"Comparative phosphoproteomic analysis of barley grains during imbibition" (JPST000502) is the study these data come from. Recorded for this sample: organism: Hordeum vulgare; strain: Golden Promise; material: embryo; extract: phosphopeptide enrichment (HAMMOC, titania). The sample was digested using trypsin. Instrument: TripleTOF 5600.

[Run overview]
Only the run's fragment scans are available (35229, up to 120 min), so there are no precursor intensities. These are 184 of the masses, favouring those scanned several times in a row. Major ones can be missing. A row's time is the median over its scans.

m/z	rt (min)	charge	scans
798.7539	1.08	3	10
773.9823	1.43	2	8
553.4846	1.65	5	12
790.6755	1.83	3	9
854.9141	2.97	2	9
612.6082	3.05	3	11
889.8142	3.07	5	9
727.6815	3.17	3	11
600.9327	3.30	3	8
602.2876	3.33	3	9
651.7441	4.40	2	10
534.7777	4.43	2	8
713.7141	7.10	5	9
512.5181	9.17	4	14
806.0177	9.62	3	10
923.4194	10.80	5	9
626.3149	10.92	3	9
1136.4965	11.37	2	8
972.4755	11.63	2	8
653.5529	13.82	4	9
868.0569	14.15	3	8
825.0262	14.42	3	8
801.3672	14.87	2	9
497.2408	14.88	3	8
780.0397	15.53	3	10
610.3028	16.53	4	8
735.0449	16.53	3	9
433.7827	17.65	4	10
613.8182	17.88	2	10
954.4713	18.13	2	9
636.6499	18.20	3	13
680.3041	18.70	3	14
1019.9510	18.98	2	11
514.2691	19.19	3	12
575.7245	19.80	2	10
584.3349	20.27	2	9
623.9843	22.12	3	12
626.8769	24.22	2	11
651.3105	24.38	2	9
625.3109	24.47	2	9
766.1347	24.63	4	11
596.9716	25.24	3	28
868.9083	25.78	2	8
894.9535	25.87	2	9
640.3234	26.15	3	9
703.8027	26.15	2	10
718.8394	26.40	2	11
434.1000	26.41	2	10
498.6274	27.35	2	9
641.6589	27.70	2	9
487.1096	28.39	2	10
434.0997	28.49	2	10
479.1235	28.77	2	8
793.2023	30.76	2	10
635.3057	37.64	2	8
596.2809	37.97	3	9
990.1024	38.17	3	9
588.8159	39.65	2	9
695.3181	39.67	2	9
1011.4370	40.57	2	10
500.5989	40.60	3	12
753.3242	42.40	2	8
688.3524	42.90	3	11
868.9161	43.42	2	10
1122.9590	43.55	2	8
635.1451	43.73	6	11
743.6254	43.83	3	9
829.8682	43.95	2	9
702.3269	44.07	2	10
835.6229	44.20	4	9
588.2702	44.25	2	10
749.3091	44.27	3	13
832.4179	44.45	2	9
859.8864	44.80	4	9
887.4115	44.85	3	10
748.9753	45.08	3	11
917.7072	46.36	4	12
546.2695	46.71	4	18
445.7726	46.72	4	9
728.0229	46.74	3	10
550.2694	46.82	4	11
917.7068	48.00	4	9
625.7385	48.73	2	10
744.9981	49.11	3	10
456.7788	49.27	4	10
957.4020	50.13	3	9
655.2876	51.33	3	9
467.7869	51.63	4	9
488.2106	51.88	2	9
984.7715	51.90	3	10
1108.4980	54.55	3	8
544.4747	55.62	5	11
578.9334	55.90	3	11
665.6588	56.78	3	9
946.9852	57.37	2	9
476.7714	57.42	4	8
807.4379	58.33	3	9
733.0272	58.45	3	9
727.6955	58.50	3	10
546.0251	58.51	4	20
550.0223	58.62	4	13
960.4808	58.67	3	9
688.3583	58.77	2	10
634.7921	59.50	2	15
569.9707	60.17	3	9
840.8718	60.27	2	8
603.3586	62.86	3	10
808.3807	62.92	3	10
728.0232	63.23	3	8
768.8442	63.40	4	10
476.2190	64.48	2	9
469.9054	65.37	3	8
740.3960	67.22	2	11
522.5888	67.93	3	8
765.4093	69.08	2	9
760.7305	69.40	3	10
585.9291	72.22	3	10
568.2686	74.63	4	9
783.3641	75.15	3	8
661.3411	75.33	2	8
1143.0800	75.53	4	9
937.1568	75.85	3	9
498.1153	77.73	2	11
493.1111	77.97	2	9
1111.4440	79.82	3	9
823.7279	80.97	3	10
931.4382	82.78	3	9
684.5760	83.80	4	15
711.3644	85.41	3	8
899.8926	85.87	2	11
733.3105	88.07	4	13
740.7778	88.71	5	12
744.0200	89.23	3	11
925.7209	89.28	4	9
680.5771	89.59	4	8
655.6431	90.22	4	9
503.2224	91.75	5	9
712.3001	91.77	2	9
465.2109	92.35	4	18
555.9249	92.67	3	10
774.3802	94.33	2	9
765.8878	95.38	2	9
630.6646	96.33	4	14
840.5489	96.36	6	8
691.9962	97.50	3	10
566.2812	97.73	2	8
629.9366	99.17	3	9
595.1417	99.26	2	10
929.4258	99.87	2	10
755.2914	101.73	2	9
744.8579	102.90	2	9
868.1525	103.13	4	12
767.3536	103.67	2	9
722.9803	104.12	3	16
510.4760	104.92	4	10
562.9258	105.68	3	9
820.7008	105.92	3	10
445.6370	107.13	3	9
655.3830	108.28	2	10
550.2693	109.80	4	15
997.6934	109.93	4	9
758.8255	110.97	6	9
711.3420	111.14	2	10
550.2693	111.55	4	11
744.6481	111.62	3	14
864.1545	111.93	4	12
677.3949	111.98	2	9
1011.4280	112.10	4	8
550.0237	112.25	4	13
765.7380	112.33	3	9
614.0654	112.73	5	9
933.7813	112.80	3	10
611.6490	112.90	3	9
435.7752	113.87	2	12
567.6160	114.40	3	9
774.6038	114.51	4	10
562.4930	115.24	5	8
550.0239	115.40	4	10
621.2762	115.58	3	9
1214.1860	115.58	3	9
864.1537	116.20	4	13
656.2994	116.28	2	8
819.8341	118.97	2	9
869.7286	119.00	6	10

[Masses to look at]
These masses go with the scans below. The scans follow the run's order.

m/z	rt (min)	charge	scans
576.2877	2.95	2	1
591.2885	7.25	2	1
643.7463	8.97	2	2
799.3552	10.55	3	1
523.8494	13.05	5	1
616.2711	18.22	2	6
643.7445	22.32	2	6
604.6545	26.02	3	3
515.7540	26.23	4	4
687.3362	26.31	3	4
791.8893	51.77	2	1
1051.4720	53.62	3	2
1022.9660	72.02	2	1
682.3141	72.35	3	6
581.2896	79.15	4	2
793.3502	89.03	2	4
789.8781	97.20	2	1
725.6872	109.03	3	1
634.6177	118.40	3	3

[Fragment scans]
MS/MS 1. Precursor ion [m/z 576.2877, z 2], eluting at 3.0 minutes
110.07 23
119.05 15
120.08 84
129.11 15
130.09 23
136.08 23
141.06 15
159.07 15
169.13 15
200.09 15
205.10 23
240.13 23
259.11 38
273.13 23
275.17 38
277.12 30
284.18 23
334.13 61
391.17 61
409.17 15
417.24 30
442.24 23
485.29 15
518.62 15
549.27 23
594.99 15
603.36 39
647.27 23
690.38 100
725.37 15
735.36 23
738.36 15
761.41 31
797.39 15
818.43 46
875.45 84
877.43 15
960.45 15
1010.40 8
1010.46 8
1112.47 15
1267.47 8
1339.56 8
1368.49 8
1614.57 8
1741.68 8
What each peak is: 120.08 = imm(F), 130.09 = y(1)-NH3, 159.07 = internal AS, 205.10 = internal FG, 259.11 = b(2)-H2O, 275.17 = y(3), 334.13 = b(3), 603.36 = y(7), 690.38 = y(8), 761.41 = y(9), 818.43 = y(10), 875.45 = y(11)
Top hit: [+42.0106]-SFGGASSVAAGAK, 0.99

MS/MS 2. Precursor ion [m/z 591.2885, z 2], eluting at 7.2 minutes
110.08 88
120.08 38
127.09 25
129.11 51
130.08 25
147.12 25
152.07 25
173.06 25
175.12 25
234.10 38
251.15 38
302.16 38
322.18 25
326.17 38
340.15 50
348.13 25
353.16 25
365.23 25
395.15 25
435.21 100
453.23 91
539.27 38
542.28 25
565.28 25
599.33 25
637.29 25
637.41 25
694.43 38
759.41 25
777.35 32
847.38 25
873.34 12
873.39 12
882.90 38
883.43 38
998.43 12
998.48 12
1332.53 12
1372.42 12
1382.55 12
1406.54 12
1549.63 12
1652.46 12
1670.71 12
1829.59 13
What each peak is: no assignments
Top hit: no confident match

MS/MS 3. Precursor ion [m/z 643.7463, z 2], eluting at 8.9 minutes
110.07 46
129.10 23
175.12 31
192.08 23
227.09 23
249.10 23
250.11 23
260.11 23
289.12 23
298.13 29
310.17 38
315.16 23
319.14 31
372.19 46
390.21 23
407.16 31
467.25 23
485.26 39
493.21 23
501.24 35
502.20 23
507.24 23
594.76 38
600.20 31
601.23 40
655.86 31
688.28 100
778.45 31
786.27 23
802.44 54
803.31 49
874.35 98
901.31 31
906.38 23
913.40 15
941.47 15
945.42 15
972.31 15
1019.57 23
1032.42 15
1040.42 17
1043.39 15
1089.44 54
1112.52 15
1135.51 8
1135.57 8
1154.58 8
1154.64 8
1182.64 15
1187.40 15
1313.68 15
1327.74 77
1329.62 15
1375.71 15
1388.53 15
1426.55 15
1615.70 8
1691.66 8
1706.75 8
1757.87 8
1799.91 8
What each peak is: 110.07 = imm(H), 129.10 = a(2), 315.16 = b(4), 319.14 = y(2), 501.24 = b(6), 502.20 = y(4)-H3PO4, 594.76 = prec-H3PO4++, 688.28 = y(5)-H3PO4, 786.27 = y(5), 803.31 = y(6)-H3PO4, 874.35 = y(7)-H3PO4, 901.31 = y(6), 972.31 = y(7), 1032.42 = y(9)-H3PO4, 1089.44 = y(10)-H3PO4, 1187.40 = y(10)
Top hit: VGSAADWS[+79.9663]NHY, 0.99

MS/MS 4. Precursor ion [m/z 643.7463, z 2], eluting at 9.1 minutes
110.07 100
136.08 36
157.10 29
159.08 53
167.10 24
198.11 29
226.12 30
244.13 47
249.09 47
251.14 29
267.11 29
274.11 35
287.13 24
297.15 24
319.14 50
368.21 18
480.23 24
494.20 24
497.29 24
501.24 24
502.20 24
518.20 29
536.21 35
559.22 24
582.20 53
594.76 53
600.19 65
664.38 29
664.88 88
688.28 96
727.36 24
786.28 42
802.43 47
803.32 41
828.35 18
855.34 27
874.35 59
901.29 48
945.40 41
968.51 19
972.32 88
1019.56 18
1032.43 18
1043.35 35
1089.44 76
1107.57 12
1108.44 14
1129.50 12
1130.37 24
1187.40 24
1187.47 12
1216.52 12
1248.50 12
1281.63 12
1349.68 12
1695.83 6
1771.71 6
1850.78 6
Same precursor as scan 3 and at about the same time. Shared peaks include that scan's b(6), y(2), y(6), y(7) and y(10).
What each peak is: 110.07 = imm(H), 226.12 = b(3)-H2O, 244.13 = b(3), 287.13 = internal GSAA, 297.15 = b(4)-H2O, 319.14 = y(2), 501.24 = b(6), 502.20 = y(4)-H3PO4, 594.76 = prec-H3PO4++, 600.19 = y(4), 688.28 = y(5)-H3PO4, 803.32 = y(6)-H3PO4, 874.35 = y(7)-H3PO4, 901.29 = y(6), 945.40 = y(8)-H3PO4, 972.32 = y(7), 1032.43 = y(9)-H3PO4, 1043.35 = y(8), 1089.44 = y(10)-H3PO4, 1187.40 = y(10)
Top hit: VGSAADWS[+79.9663]NHY, 0.99

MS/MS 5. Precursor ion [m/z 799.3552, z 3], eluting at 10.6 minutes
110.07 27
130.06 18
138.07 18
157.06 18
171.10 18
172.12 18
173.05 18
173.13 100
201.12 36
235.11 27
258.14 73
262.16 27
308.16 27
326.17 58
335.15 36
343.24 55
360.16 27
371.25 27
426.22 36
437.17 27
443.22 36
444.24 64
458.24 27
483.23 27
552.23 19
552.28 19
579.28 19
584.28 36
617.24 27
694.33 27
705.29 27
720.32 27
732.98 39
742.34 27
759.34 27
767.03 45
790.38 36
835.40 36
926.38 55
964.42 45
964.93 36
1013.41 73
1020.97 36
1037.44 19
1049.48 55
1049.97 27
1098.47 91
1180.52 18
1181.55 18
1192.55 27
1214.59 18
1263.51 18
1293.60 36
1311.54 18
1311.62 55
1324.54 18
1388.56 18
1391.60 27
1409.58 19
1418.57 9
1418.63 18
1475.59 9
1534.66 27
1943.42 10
What each peak is: 110.07 = imm(H), 173.13 = a(2), 258.14 = b(3), 326.17 = y(7)++, 552.28 = y(6), 705.29 = y(15)++, 720.32 = y(16)-H3PO4++, 926.38 = y(20)++, 964.42 = y(22)-H3PO4++, 1013.41 = y(22)++, 1020.97 = y(23)-H3PO4++, 1049.48 = y(24)-H3PO4++, 1098.47 = y(24)++, 1311.62 = y(15)-H3PO4, 1409.58 = y(15)
Top hit: SIGLSSGGAEQPHGGEGGS[+79.9663]VGGSFGK, 0.90

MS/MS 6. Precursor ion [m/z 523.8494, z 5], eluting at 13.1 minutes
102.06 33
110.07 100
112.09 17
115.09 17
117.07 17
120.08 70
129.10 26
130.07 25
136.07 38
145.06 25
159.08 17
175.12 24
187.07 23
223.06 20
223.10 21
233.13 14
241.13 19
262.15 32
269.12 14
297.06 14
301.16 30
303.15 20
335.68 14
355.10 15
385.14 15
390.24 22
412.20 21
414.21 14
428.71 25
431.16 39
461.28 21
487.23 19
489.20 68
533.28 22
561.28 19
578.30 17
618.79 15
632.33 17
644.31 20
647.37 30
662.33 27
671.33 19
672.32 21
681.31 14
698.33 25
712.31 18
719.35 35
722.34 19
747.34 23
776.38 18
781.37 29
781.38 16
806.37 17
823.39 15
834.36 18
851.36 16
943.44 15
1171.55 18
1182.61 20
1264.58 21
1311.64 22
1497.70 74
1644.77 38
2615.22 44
What each peak is: 110.07 = imm(H), 120.08 = imm(F), 145.06 = b(2), 175.12 = y(1), 262.15 = y(2), 390.24 = y(3), 461.28 = y(4), 647.37 = y(5), 681.31 = y(16)+++, 781.37 = y(19)+++, 834.36 = b(8), 1171.55 = y(19)++, 1182.61 = y(9), 1264.58 = y(21)++, 1311.64 = y(10), 1497.70 = y(12), 1644.77 = y(13)
Top hit: SGESGRPYHFGEESYREWAKSR, 0.90

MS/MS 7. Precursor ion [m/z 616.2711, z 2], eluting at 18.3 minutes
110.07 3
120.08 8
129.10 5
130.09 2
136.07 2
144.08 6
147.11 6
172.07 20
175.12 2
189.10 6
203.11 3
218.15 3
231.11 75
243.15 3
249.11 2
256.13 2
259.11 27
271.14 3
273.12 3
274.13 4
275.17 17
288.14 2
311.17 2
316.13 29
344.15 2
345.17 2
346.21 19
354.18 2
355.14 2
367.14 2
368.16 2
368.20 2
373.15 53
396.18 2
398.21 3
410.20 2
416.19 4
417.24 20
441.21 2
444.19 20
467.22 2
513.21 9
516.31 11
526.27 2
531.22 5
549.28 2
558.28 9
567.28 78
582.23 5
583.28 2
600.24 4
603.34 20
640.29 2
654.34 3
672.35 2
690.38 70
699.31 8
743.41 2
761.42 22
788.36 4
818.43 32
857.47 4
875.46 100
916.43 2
Against scan 1, the neutral mass is about 79.97 Da heavier. Recurring here: scan 1's y(3), y(7), y(8), y(9), y(10) and y(11).
What each peak is: 120.08 = imm(F), 129.10 = y(1)-H2O, 147.11 = y(1), 218.15 = y(2), 259.11 = b(2)-H3PO4, 271.14 = internal AAGA, 273.12 = internal GGAS, 275.17 = y(3), 316.13 = b(3)-H3PO4, 346.21 = y(4), 373.15 = b(4)-H3PO4, 417.24 = y(5), 444.19 = b(5)-H3PO4, 516.31 = y(6), 531.22 = b(6)-H3PO4, 567.28 = prec-H3PO4++, 603.34 = y(7), 690.38 = y(8), 743.41 = y(9)-H2O, 761.42 = y(9), 788.36 = b(9)-H3PO4, 818.43 = y(10), 875.46 = y(11), 916.43 = b(11)-H3PO4
Top hit: [+42.0106]-S[+79.9663]FGGASSVAAGAK, 0.99

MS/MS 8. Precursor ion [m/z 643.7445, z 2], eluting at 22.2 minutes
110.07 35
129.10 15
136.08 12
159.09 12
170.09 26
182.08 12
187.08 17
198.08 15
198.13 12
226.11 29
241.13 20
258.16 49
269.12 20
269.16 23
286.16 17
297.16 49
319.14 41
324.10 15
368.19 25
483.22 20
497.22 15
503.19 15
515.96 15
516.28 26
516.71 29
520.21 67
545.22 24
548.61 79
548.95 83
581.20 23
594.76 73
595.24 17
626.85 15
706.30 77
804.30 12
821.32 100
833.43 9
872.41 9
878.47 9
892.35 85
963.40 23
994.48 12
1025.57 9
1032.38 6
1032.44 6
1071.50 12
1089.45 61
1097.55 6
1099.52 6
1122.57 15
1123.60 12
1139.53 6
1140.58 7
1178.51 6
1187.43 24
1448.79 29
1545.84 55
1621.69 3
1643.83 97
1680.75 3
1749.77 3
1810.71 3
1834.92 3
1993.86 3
What each peak is: 110.07 = imm(H), 129.10 = a(2), 136.08 = imm(Y), 159.09 = imm(W), 182.08 = y(1), 226.11 = b(3)-H3PO4, 319.14 = y(2), 368.19 = b(5)-H3PO4, 483.22 = b(6)-H3PO4, 503.19 = y(4)-NH3, 516.71 = y(9)-H3PO4++, 520.21 = y(4), 545.22 = y(10)-H3PO4++, 581.20 = b(6), 594.76 = prec-H3PO4++, 706.30 = y(5), 804.30 = y(6)-NH3, 821.32 = y(6), 892.35 = y(7), 963.40 = y(8), 1089.45 = y(10)-H3PO4, 1187.43 = y(10)
Top hit: VGS[+79.9663]AADWSNHY, 0.99

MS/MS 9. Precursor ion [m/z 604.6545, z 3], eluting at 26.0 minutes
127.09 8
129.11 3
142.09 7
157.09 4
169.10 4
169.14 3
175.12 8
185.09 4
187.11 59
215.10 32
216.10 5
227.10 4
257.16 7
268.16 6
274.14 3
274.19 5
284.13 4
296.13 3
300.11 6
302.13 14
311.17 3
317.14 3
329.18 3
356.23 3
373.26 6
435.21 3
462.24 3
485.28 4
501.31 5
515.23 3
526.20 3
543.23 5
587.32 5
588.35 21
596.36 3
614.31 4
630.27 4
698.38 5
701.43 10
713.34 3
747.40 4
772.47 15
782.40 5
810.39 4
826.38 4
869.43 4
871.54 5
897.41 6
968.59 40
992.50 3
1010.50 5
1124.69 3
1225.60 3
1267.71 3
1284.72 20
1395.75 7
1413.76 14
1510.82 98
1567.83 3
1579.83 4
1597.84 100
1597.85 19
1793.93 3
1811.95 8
What each peak is: 175.12 = y(1), 185.09 = internal SP, 187.11 = a(2), 215.10 = b(2), 257.16 = y(2)-NH3, 268.16 = internal PVA, 274.14 = a(3), 274.19 = y(2), 284.13 = b(3)-H2O, 302.13 = b(3), 311.17 = internal LSQ-H2O, 317.14 = internal C[+57.0215]R, 329.18 = internal LSQ, 356.23 = y(3)-NH3, 373.26 = y(3), 501.31 = y(4), 588.35 = y(5), 698.38 = y(12)-H2O++, 701.43 = y(6), 747.40 = y(13)-NH3++, 772.47 = y(7), 871.54 = y(8), 968.59 = y(9), 1124.69 = y(10), 1284.72 = y(11), 1395.75 = y(12)-H2O, 1413.76 = y(12), 1510.82 = y(13), 1579.83 = y(14)-H2O, 1597.84 = y(14), 1811.95 = prec
Top hit: DVSPEC[+57.0215]RPVALSQVVR, 0.99

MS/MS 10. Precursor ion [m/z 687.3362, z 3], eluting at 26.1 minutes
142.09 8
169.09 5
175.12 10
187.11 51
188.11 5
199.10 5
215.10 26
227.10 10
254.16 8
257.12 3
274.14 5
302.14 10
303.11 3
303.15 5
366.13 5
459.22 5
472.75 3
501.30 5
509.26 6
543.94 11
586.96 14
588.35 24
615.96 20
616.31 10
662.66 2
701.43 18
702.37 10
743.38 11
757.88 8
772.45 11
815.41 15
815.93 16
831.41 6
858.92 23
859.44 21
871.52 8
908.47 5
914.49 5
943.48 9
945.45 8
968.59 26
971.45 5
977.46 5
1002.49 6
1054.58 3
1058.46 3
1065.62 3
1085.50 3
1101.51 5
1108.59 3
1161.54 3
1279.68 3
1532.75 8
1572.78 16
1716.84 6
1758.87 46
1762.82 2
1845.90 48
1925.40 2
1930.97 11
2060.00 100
Against scan 9, this peptide measures about 248.05 Da heavier. Shared peaks include that scan's b(2), b(3), y(1), y(5), y(6), y(7) and y(9). Shifted by that mass: that scan's y(11) to 1532.75, y(13) to 1758.87, y(14) to 1845.90.
What each peak is: 175.12 = y(1), 187.11 = a(2), 215.10 = b(2), 227.10 = internal PE, 274.14 = a(3), 302.14 = b(3), 586.96 = y(13)+++, 588.35 = y(5), 701.43 = y(6), 757.88 = y(11)-H2O++, 772.45 = y(7), 831.41 = y(12)++, 968.59 = y(9), 1532.75 = y(11), 1758.87 = y(13), 1845.90 = y(14), 2060.00 = prec
Top hit: DVSPEC[+305.0682]RPVALSQVVR, 0.85; else something else, 0.15

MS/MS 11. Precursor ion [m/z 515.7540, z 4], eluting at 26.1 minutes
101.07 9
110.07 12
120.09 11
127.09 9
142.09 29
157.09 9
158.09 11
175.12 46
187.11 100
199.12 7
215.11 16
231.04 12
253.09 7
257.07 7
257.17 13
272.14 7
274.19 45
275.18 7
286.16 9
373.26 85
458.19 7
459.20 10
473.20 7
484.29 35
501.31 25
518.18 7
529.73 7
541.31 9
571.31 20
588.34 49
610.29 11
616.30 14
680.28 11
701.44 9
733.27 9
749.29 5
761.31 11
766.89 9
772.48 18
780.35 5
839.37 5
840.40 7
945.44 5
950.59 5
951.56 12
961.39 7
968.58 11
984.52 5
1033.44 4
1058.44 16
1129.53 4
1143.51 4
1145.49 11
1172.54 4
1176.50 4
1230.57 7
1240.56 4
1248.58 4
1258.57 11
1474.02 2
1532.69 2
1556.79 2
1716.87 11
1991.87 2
Same neutral mass as scan 10, at another charge and at about the same time. The peaks in common include that scan's b(2), y(1), y(5), y(6) and y(9).
What each peak is: 158.09 = y(1)-NH3, 175.12 = y(1), 187.11 = a(2), 215.11 = b(2), 257.17 = y(2)-NH3, 274.19 = y(2), 373.26 = y(3), 484.29 = y(4)-NH3, 501.31 = y(4), 571.31 = y(5)-NH3, 588.34 = y(5), 680.28 = b(10)++, 701.44 = y(6), 761.31 = internal C[+305.0682]RPV, 766.89 = y(11)++, 772.48 = y(7), 780.35 = b(12)++, 950.59 = y(9)-H2O, 951.56 = y(9)-NH3, 968.58 = y(9)
Top hit: DVSPEC[+305.0682]RPVALSQVVR, 0.85; else something else, 0.15

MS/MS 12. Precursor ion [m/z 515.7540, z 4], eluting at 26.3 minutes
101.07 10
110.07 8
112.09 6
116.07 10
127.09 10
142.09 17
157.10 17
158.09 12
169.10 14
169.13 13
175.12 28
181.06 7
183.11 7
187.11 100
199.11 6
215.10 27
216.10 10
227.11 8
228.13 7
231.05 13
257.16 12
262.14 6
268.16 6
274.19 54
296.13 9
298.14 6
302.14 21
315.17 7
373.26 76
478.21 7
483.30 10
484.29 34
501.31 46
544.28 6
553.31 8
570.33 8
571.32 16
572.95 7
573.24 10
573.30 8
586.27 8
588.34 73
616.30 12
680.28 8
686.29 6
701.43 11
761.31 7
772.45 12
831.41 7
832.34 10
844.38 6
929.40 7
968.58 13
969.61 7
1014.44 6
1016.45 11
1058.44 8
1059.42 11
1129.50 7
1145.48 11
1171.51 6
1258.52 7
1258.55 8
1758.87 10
The same precursor as scan 11 and at about the same time. Recurring here: that scan's b(10)++, y(1), y(2), y(3), y(4), y(5), y(6) and y(9).
What each peak is: 101.07 = imm(Q), 158.09 = y(1)-NH3, 175.12 = y(1), 187.11 = a(2), 215.10 = b(2), 216.10 = internal SQ, 257.16 = y(2)-NH3, 274.19 = y(2), 302.14 = b(3), 373.26 = y(3), 483.30 = y(4)-H2O, 484.29 = y(4)-NH3, 501.31 = y(4), 570.33 = y(5)-H2O, 571.32 = y(5)-NH3, 588.34 = y(5), 680.28 = b(10)++, 701.43 = y(6), 761.31 = internal C[+305.0682]RPV, 772.45 = y(7), 831.41 = y(12)++, 844.38 = b(13)++, 968.58 = y(9), 1758.87 = y(13)
Top hit: DVSPEC[+305.0682]RPVALSQVVR, 0.85; else something else, 0.15

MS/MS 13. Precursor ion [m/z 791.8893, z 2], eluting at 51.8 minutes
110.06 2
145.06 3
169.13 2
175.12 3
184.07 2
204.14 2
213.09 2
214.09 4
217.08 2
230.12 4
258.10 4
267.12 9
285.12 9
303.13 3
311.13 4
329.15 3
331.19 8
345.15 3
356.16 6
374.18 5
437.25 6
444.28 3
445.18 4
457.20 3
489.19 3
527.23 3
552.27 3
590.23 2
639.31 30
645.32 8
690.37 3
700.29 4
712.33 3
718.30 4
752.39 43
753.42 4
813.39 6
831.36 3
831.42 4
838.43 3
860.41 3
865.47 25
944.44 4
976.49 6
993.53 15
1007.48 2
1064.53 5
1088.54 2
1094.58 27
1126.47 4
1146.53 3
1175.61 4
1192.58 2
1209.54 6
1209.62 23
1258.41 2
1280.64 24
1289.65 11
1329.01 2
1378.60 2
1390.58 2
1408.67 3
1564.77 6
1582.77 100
What each peak is: 175.12 = y(1), 214.09 = b(3)-H2O, 217.08 = internal DT, 285.12 = b(4)-H2O, 303.13 = b(4), 356.16 = b(5)-H2O, 437.25 = y(3), 489.19 = b(6), 639.31 = y(5), 700.29 = b(8)-H2O, 718.30 = b(8), 752.39 = y(6), 813.39 = b(9)-H2O, 865.47 = y(7), 976.49 = y(8)-NH3, 993.53 = y(8), 1094.58 = y(9), 1146.53 = b(12), 1192.58 = y(10)-NH3, 1209.62 = y(10), 1280.64 = y(11), 1408.67 = b(14), 1582.77 = prec
Top hit: SGSAADTQIISDYVR, 0.99

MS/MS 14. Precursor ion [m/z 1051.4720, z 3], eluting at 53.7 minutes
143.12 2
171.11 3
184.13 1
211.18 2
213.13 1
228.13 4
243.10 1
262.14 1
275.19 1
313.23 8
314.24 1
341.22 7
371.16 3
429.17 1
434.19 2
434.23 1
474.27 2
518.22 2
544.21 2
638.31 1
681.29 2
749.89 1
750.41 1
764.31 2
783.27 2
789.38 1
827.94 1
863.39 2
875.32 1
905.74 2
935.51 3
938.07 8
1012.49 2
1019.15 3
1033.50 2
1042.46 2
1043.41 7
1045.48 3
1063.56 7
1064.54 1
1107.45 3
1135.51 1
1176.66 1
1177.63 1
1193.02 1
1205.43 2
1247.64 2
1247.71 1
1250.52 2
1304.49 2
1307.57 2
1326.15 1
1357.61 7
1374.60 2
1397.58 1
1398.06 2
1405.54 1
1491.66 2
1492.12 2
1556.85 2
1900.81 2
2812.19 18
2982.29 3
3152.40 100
What each peak is: 143.12 = a(2), 171.11 = b(2), 228.13 = b(3), 313.23 = a(4), 341.22 = b(4), 474.27 = y(5), 749.89 = y(15)++, 750.41 = y(7), 827.94 = y(17)++, 935.51 = y(9), 1012.49 = y(21)-H3PO4++, 1045.48 = prec-H2O+++, 1063.56 = y(11), 1176.66 = y(12), 1193.02 = b(24)-H2O++, 1307.57 = y(25)++, 1357.61 = y(27)-H3PO4++, 1397.58 = y(27)-H2O++, 1398.06 = y(27)-NH3++, 1491.66 = y(29)++, 2812.19 = y(27), 2982.29 = y(29), 3152.40 = prec
Top hit: AVGLPTDDDM[+15.9949]GNS[+79.9663]EVGHNALGAGQIYAQGAK, 0.70; else AVGLPT[+79.9663]DDDM[+15.9949]GNSEVGHNALGAGQIYAQGAK, 0.15

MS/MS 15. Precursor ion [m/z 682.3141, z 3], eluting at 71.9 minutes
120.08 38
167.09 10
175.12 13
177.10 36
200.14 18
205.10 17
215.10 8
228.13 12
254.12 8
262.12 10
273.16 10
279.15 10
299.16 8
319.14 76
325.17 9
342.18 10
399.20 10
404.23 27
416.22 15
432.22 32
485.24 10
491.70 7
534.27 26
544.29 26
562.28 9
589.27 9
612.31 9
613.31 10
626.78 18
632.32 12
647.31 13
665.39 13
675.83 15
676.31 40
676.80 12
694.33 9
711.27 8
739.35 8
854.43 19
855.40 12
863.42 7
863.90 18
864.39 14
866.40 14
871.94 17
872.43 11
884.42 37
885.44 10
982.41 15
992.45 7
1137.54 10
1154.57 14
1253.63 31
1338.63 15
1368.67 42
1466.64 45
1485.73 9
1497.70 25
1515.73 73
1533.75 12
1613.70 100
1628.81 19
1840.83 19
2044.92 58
What each peak is: 120.08 = imm(F), 175.12 = y(1), 177.10 = a(2), 205.10 = b(2), 215.10 = internal DV, 262.12 = internal FN, 319.14 = b(3), 342.18 = y(3)-NH3, 399.20 = y(4)-NH3, 404.23 = a(4), 416.22 = y(4), 432.22 = b(4), 491.70 = y(10)++, 544.29 = y(6), 562.28 = b(5)-NH3, 613.31 = y(7)-H3PO4, 626.78 = y(12)++, 676.31 = y(13)++, 694.33 = b(6), 711.27 = y(7), 855.40 = y(16)-NH3++, 863.90 = y(16)++, 871.94 = y(17)-H3PO4++, 884.42 = y(10)-H3PO4, 982.41 = y(10), 1154.57 = y(12)-H3PO4, 1253.63 = y(13)-H3PO4, 1368.67 = y(14)-H3PO4, 1466.64 = y(14), 1515.73 = y(15)-H3PO4, 1613.70 = y(15), 1628.81 = y(16)-H3PO4, 1840.83 = y(17), 2044.92 = prec
Top hit: GFNLFDVNRPSSS[+79.9663]GAGPSR, 0.90; else GFNLFDVNRPSS[+79.9663]SGAGPSR, 0.05

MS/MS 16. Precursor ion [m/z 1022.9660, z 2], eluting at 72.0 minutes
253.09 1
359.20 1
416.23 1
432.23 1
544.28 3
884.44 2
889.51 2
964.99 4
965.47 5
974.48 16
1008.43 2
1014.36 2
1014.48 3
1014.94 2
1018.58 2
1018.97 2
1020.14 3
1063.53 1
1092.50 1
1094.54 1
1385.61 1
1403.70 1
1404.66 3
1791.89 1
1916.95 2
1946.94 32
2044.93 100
What each peak is: 359.20 = y(3), 416.23 = y(4), 432.23 = b(4), 544.28 = y(6), 1063.53 = b(9), 1403.70 = b(13)-H3PO4, 2044.93 = prec
Top hit: GFNLFDVNRPS[+79.9663]SSGAGPSR, 0.30; else GFNLFDVNRPSSS[+79.9663]GAGPSR, 0.30; else GFNLFDVNRPSS[+79.9663]SGAGPSR, 0.25

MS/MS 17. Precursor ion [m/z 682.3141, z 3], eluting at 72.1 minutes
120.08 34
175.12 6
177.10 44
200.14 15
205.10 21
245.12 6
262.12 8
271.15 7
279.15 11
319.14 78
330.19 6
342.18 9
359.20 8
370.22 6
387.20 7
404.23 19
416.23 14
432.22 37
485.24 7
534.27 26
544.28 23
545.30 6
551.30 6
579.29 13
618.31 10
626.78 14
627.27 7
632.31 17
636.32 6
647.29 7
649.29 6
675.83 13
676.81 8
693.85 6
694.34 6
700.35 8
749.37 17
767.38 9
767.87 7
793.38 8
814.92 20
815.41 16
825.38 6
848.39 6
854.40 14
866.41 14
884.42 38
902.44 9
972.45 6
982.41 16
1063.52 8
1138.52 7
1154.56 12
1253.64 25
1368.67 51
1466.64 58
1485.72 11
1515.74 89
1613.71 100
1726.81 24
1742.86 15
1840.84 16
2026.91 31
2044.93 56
The same precursor as scan 15 and at about the same time. Shared peaks include scan 15's y(1), y(4), y(6), y(10), y(12)++, y(14), y(15) and y(17).
What each peak is: 120.08 = imm(F), 175.12 = y(1), 177.10 = a(2), 205.10 = b(2), 245.12 = y(2)-NH3, 262.12 = internal FN, 271.15 = internal NR, 319.14 = b(3), 342.18 = y(3)-NH3, 359.20 = y(3), 370.22 = internal VNR, 404.23 = a(4), 416.23 = y(4), 432.22 = b(4), 544.28 = y(6), 551.30 = a(5), 579.29 = b(5), 626.78 = y(12)++, 700.35 = y(8)-H3PO4, 793.38 = b(7), 814.92 = y(16)-H3PO4++, 884.42 = y(10)-H3PO4, 982.41 = y(10), 1063.52 = b(9), 1138.52 = y(11), 1154.56 = y(12)-H3PO4, 1253.64 = y(13)-H3PO4, 1368.67 = y(14)-H3PO4, 1466.64 = y(14), 1515.74 = y(15)-H3PO4, 1613.71 = y(15), 1726.81 = y(16), 1742.86 = y(17)-H3PO4, 1840.84 = y(17), 2044.93 = prec
Top hit: GFNLFDVNRPSSS[+79.9663]GAGPSR, 0.55; else GFNLFDVNRPSS[+79.9663]SGAGPSR, 0.35; else GFNLFDVNRPS[+79.9663]SSGAGPSR, 0.05

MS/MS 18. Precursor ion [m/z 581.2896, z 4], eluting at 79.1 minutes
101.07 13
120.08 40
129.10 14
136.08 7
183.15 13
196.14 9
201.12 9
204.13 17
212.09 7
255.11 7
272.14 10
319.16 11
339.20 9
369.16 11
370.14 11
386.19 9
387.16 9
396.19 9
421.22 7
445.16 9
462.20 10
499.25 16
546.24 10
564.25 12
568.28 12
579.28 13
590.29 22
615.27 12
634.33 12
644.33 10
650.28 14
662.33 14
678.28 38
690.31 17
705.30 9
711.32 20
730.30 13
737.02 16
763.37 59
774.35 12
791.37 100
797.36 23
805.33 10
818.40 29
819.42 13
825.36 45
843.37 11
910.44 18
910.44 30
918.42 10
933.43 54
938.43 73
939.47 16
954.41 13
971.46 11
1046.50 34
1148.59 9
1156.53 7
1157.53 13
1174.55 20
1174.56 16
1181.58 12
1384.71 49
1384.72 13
What each peak is: 101.07 = imm(Q), 120.08 = imm(F), 129.10 = y(1)-H2O, 136.08 = imm(Y), 204.13 = y(2), 272.14 = internal DR, 319.16 = y(3), 339.20 = internal PLQ, 387.16 = internal DRD, 396.19 = b(6)++, 579.28 = y(10)-NH3++, 590.29 = y(5), 634.33 = a(5), 644.33 = y(11)++, 662.33 = b(5), 737.02 = y(18)+++, 763.37 = a(6), 774.35 = b(6)-NH3, 791.37 = b(6), 818.40 = y(7), 910.44 = a(7), 933.43 = y(8), 938.43 = b(7), 1046.50 = y(9), 1157.53 = y(10)-NH3, 1174.56 = y(10), 1384.71 = y(12)
Top hit: INDRYEFPLQLDLDRDDGK, 0.75; else INDRYEFPIQLDLDRDDGK, 0.25

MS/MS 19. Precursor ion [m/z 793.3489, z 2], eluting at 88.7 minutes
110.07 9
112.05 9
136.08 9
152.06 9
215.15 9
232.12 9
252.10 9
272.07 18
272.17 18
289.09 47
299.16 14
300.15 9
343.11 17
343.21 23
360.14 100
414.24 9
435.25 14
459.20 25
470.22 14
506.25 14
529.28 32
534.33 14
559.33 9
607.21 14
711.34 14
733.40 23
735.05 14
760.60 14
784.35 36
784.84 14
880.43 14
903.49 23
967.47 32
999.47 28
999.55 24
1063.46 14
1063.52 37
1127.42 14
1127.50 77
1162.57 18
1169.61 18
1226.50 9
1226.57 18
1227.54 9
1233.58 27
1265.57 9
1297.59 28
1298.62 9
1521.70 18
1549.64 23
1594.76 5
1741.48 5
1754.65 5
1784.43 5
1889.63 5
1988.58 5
What each peak is: 272.07 = b(2)-NH3, 289.09 = b(2), 343.11 = b(3)-NH3, 360.14 = b(3), 459.20 = b(4), 733.40 = y(6), 784.35 = prec-H2O++, 784.84 = prec-NH3++, 880.43 = y(7), 967.47 = y(8), 1127.50 = y(9), 1162.57 = y(10)-CH4SO, 1226.57 = y(10), 1297.59 = y(11)
Top hit: C[+57.0215]QAVC[+57.0215]SM[+15.9949]AQVIM[+15.9949]R, 0.99

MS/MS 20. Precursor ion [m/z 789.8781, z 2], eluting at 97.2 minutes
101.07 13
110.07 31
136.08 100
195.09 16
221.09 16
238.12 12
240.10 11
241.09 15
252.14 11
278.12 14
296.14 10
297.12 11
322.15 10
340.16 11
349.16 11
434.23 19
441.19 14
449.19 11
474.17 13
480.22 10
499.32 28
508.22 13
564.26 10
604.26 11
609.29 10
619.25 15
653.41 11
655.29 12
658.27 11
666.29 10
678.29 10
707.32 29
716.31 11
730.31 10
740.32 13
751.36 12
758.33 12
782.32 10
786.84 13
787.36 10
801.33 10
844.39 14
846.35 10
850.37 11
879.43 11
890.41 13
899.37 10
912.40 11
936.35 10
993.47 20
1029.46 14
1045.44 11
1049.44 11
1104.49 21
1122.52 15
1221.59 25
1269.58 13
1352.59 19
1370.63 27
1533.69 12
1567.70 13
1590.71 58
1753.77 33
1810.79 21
What each peak is: 241.09 = b(3)-H2O, 340.16 = b(4)-H2O, 499.32 = y(5), 740.32 = b(8)-NH3, 751.36 = y(7), 879.43 = y(9), 993.47 = y(10), 1104.49 = y(11)-H2O, 1122.52 = y(11), 1221.59 = y(12)
Top hit: GNSVVENGAAT[+79.9663]PLAAK, 0.90

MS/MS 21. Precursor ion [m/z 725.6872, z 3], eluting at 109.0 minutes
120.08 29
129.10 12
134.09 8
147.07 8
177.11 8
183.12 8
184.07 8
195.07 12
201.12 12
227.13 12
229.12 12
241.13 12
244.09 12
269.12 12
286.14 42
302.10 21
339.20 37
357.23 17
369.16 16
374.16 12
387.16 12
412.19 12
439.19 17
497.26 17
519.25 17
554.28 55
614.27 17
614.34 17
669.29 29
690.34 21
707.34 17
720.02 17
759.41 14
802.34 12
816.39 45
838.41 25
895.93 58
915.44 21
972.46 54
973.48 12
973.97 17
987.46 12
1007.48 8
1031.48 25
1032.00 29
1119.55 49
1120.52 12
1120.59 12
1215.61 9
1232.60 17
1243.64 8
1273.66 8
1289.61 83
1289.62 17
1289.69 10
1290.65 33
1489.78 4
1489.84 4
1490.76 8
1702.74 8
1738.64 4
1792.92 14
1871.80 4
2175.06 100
What each peak is: 120.08 = imm(F), 229.12 = b(2), 286.14 = b(3), 497.26 = y(5), 554.28 = y(6), 720.02 = prec-NH3+++, 816.39 = y(8), 838.41 = y(17)++, 895.93 = y(18)++, 915.44 = y(9), 972.46 = y(10), 973.97 = y(20)++, 1031.48 = y(21)++, 1119.55 = y(11), 1215.61 = y(12)-NH3, 1232.60 = y(12), 1289.62 = y(13), 1489.78 = y(15)
Top hit: IDGVDGETVGLFGVFDGHGGAR, 0.99

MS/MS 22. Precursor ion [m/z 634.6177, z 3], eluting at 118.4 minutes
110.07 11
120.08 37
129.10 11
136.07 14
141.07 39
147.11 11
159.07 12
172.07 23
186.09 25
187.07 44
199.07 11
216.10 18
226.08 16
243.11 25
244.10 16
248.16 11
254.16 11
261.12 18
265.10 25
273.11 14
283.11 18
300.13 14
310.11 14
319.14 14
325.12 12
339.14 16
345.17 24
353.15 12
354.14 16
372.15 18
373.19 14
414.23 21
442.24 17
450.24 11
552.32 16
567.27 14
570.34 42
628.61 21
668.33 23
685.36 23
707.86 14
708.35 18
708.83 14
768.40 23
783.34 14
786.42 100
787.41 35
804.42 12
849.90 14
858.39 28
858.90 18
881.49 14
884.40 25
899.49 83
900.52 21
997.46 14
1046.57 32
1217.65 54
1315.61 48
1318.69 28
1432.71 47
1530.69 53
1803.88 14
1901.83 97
What each peak is: 120.08 = imm(F), 129.10 = y(1)-H2O, 147.11 = y(1), 172.07 = internal GN, 186.09 = internal GQ, 187.07 = b(2), 216.10 = a(3), 226.08 = b(3)-H2O, 243.11 = internal QN, 244.10 = b(3), 248.16 = y(2), 254.16 = internal RP, 300.13 = internal GQN, 319.14 = internal GNF, 354.14 = b(4)-H2O, 372.15 = b(4), 414.23 = y(4)-H3PO4, 450.24 = y(8)-H3PO4++, 570.34 = y(5)-H3PO4, 628.61 = prec-H2O+++, 685.36 = y(6)-H3PO4, 708.83 = y(12)++, 783.34 = y(6), 786.42 = y(7)-H3PO4, 858.39 = y(15)++, 884.40 = y(7), 899.49 = y(8)-H3PO4, 997.46 = y(8), 1046.57 = y(9)-H3PO4, 1217.65 = y(11)-H3PO4, 1315.61 = y(11), 1318.69 = y(12)-H3PO4, 1432.71 = y(13)-H3PO4, 1530.69 = y(13), 1901.83 = prec
Top hit: ADGQNTGNFLTDRPS[+79.9663]TK, 0.80; else ADGQNTGNFLTDRPST[+79.9663]K, 0.20

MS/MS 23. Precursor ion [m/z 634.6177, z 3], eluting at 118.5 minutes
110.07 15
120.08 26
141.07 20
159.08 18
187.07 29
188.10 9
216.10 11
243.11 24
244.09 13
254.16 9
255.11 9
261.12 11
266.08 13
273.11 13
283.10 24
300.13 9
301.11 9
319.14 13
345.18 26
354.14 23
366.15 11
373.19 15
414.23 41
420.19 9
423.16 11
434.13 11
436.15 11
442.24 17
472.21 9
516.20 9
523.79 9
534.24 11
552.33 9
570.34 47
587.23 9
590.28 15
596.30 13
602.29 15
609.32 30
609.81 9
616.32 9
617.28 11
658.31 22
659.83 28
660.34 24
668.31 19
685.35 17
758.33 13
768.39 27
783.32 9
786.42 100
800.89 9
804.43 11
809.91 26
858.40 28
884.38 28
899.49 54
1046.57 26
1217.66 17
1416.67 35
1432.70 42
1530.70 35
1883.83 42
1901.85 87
What each peak is: 120.08 = imm(F), 159.08 = a(2), 187.07 = b(2), 216.10 = a(3), 243.11 = internal QN, 244.09 = b(3), 301.11 = internal DGQ, 319.14 = internal GNF, 354.14 = b(4)-H2O, 414.23 = y(4)-H3PO4, 523.79 = y(9)-H3PO4++, 570.34 = y(5)-H3PO4, 587.23 = b(6), 609.32 = y(11)-H3PO4++, 658.31 = y(11)++, 659.83 = y(12)-H3PO4++, 668.31 = y(5), 685.35 = y(6)-H3PO4, 786.42 = y(7)-H3PO4, 858.40 = y(15)++, 884.38 = y(7), 899.49 = y(8)-H3PO4, 1046.57 = y(9)-H3PO4, 1416.67 = y(12), 1432.70 = y(13)-H3PO4, 1530.70 = y(13)
Top hit: ADGQNTGNFLTDRPST[+79.9663]K, 0.70; else ADGQNTGNFLTDRPS[+79.9663]TK, 0.30

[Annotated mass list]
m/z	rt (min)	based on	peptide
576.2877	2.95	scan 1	[+42.0106]-SFGGASSVAAGAK
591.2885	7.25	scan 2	not assigned
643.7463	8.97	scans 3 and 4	VGSAADWS[+79.9663]NHY
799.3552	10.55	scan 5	SIGLSSGGAEQPHGGEGGS[+79.9663]VGGSFGK
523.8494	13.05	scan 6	SGESGRPYHFGEESYREWAKSR
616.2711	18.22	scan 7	[+42.0106]-S[+79.9663]FGGASSVAAGAK
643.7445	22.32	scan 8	VGS[+79.9663]AADWSNHY
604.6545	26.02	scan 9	DVSPEC[+57.0215]RPVALSQVVR
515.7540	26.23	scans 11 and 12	DVSPEC[+305.0682]RPVALSQVVR
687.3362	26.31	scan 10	DVSPEC[+305.0682]RPVALSQVVR
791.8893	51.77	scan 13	SGSAADTQIISDYVR
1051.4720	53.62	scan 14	AVGLPTDDDM[+15.9949]GNS[+79.9663]EVGHNALGAGQIYAQGAK (site uncertain)
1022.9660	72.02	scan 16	GFNLFDVNRPS[+79.9663]SSGAGPSR (site uncertain)
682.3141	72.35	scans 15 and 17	GFNLFDVNRPSSS[+79.9663]GAGPSR (site uncertain)
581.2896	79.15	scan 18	INDRYEFPLQLDLDRDDGK (I or L uncertain)
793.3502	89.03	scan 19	C[+57.0215]QAVC[+57.0215]SM[+15.9949]AQVIM[+15.9949]R
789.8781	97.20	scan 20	GNSVVENGAAT[+79.9663]PLAAK
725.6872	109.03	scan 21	IDGVDGETVGLFGVFDGHGGAR
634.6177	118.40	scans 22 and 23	ADGQNTGNFLTDRPS[+79.9663]TK (site uncertain)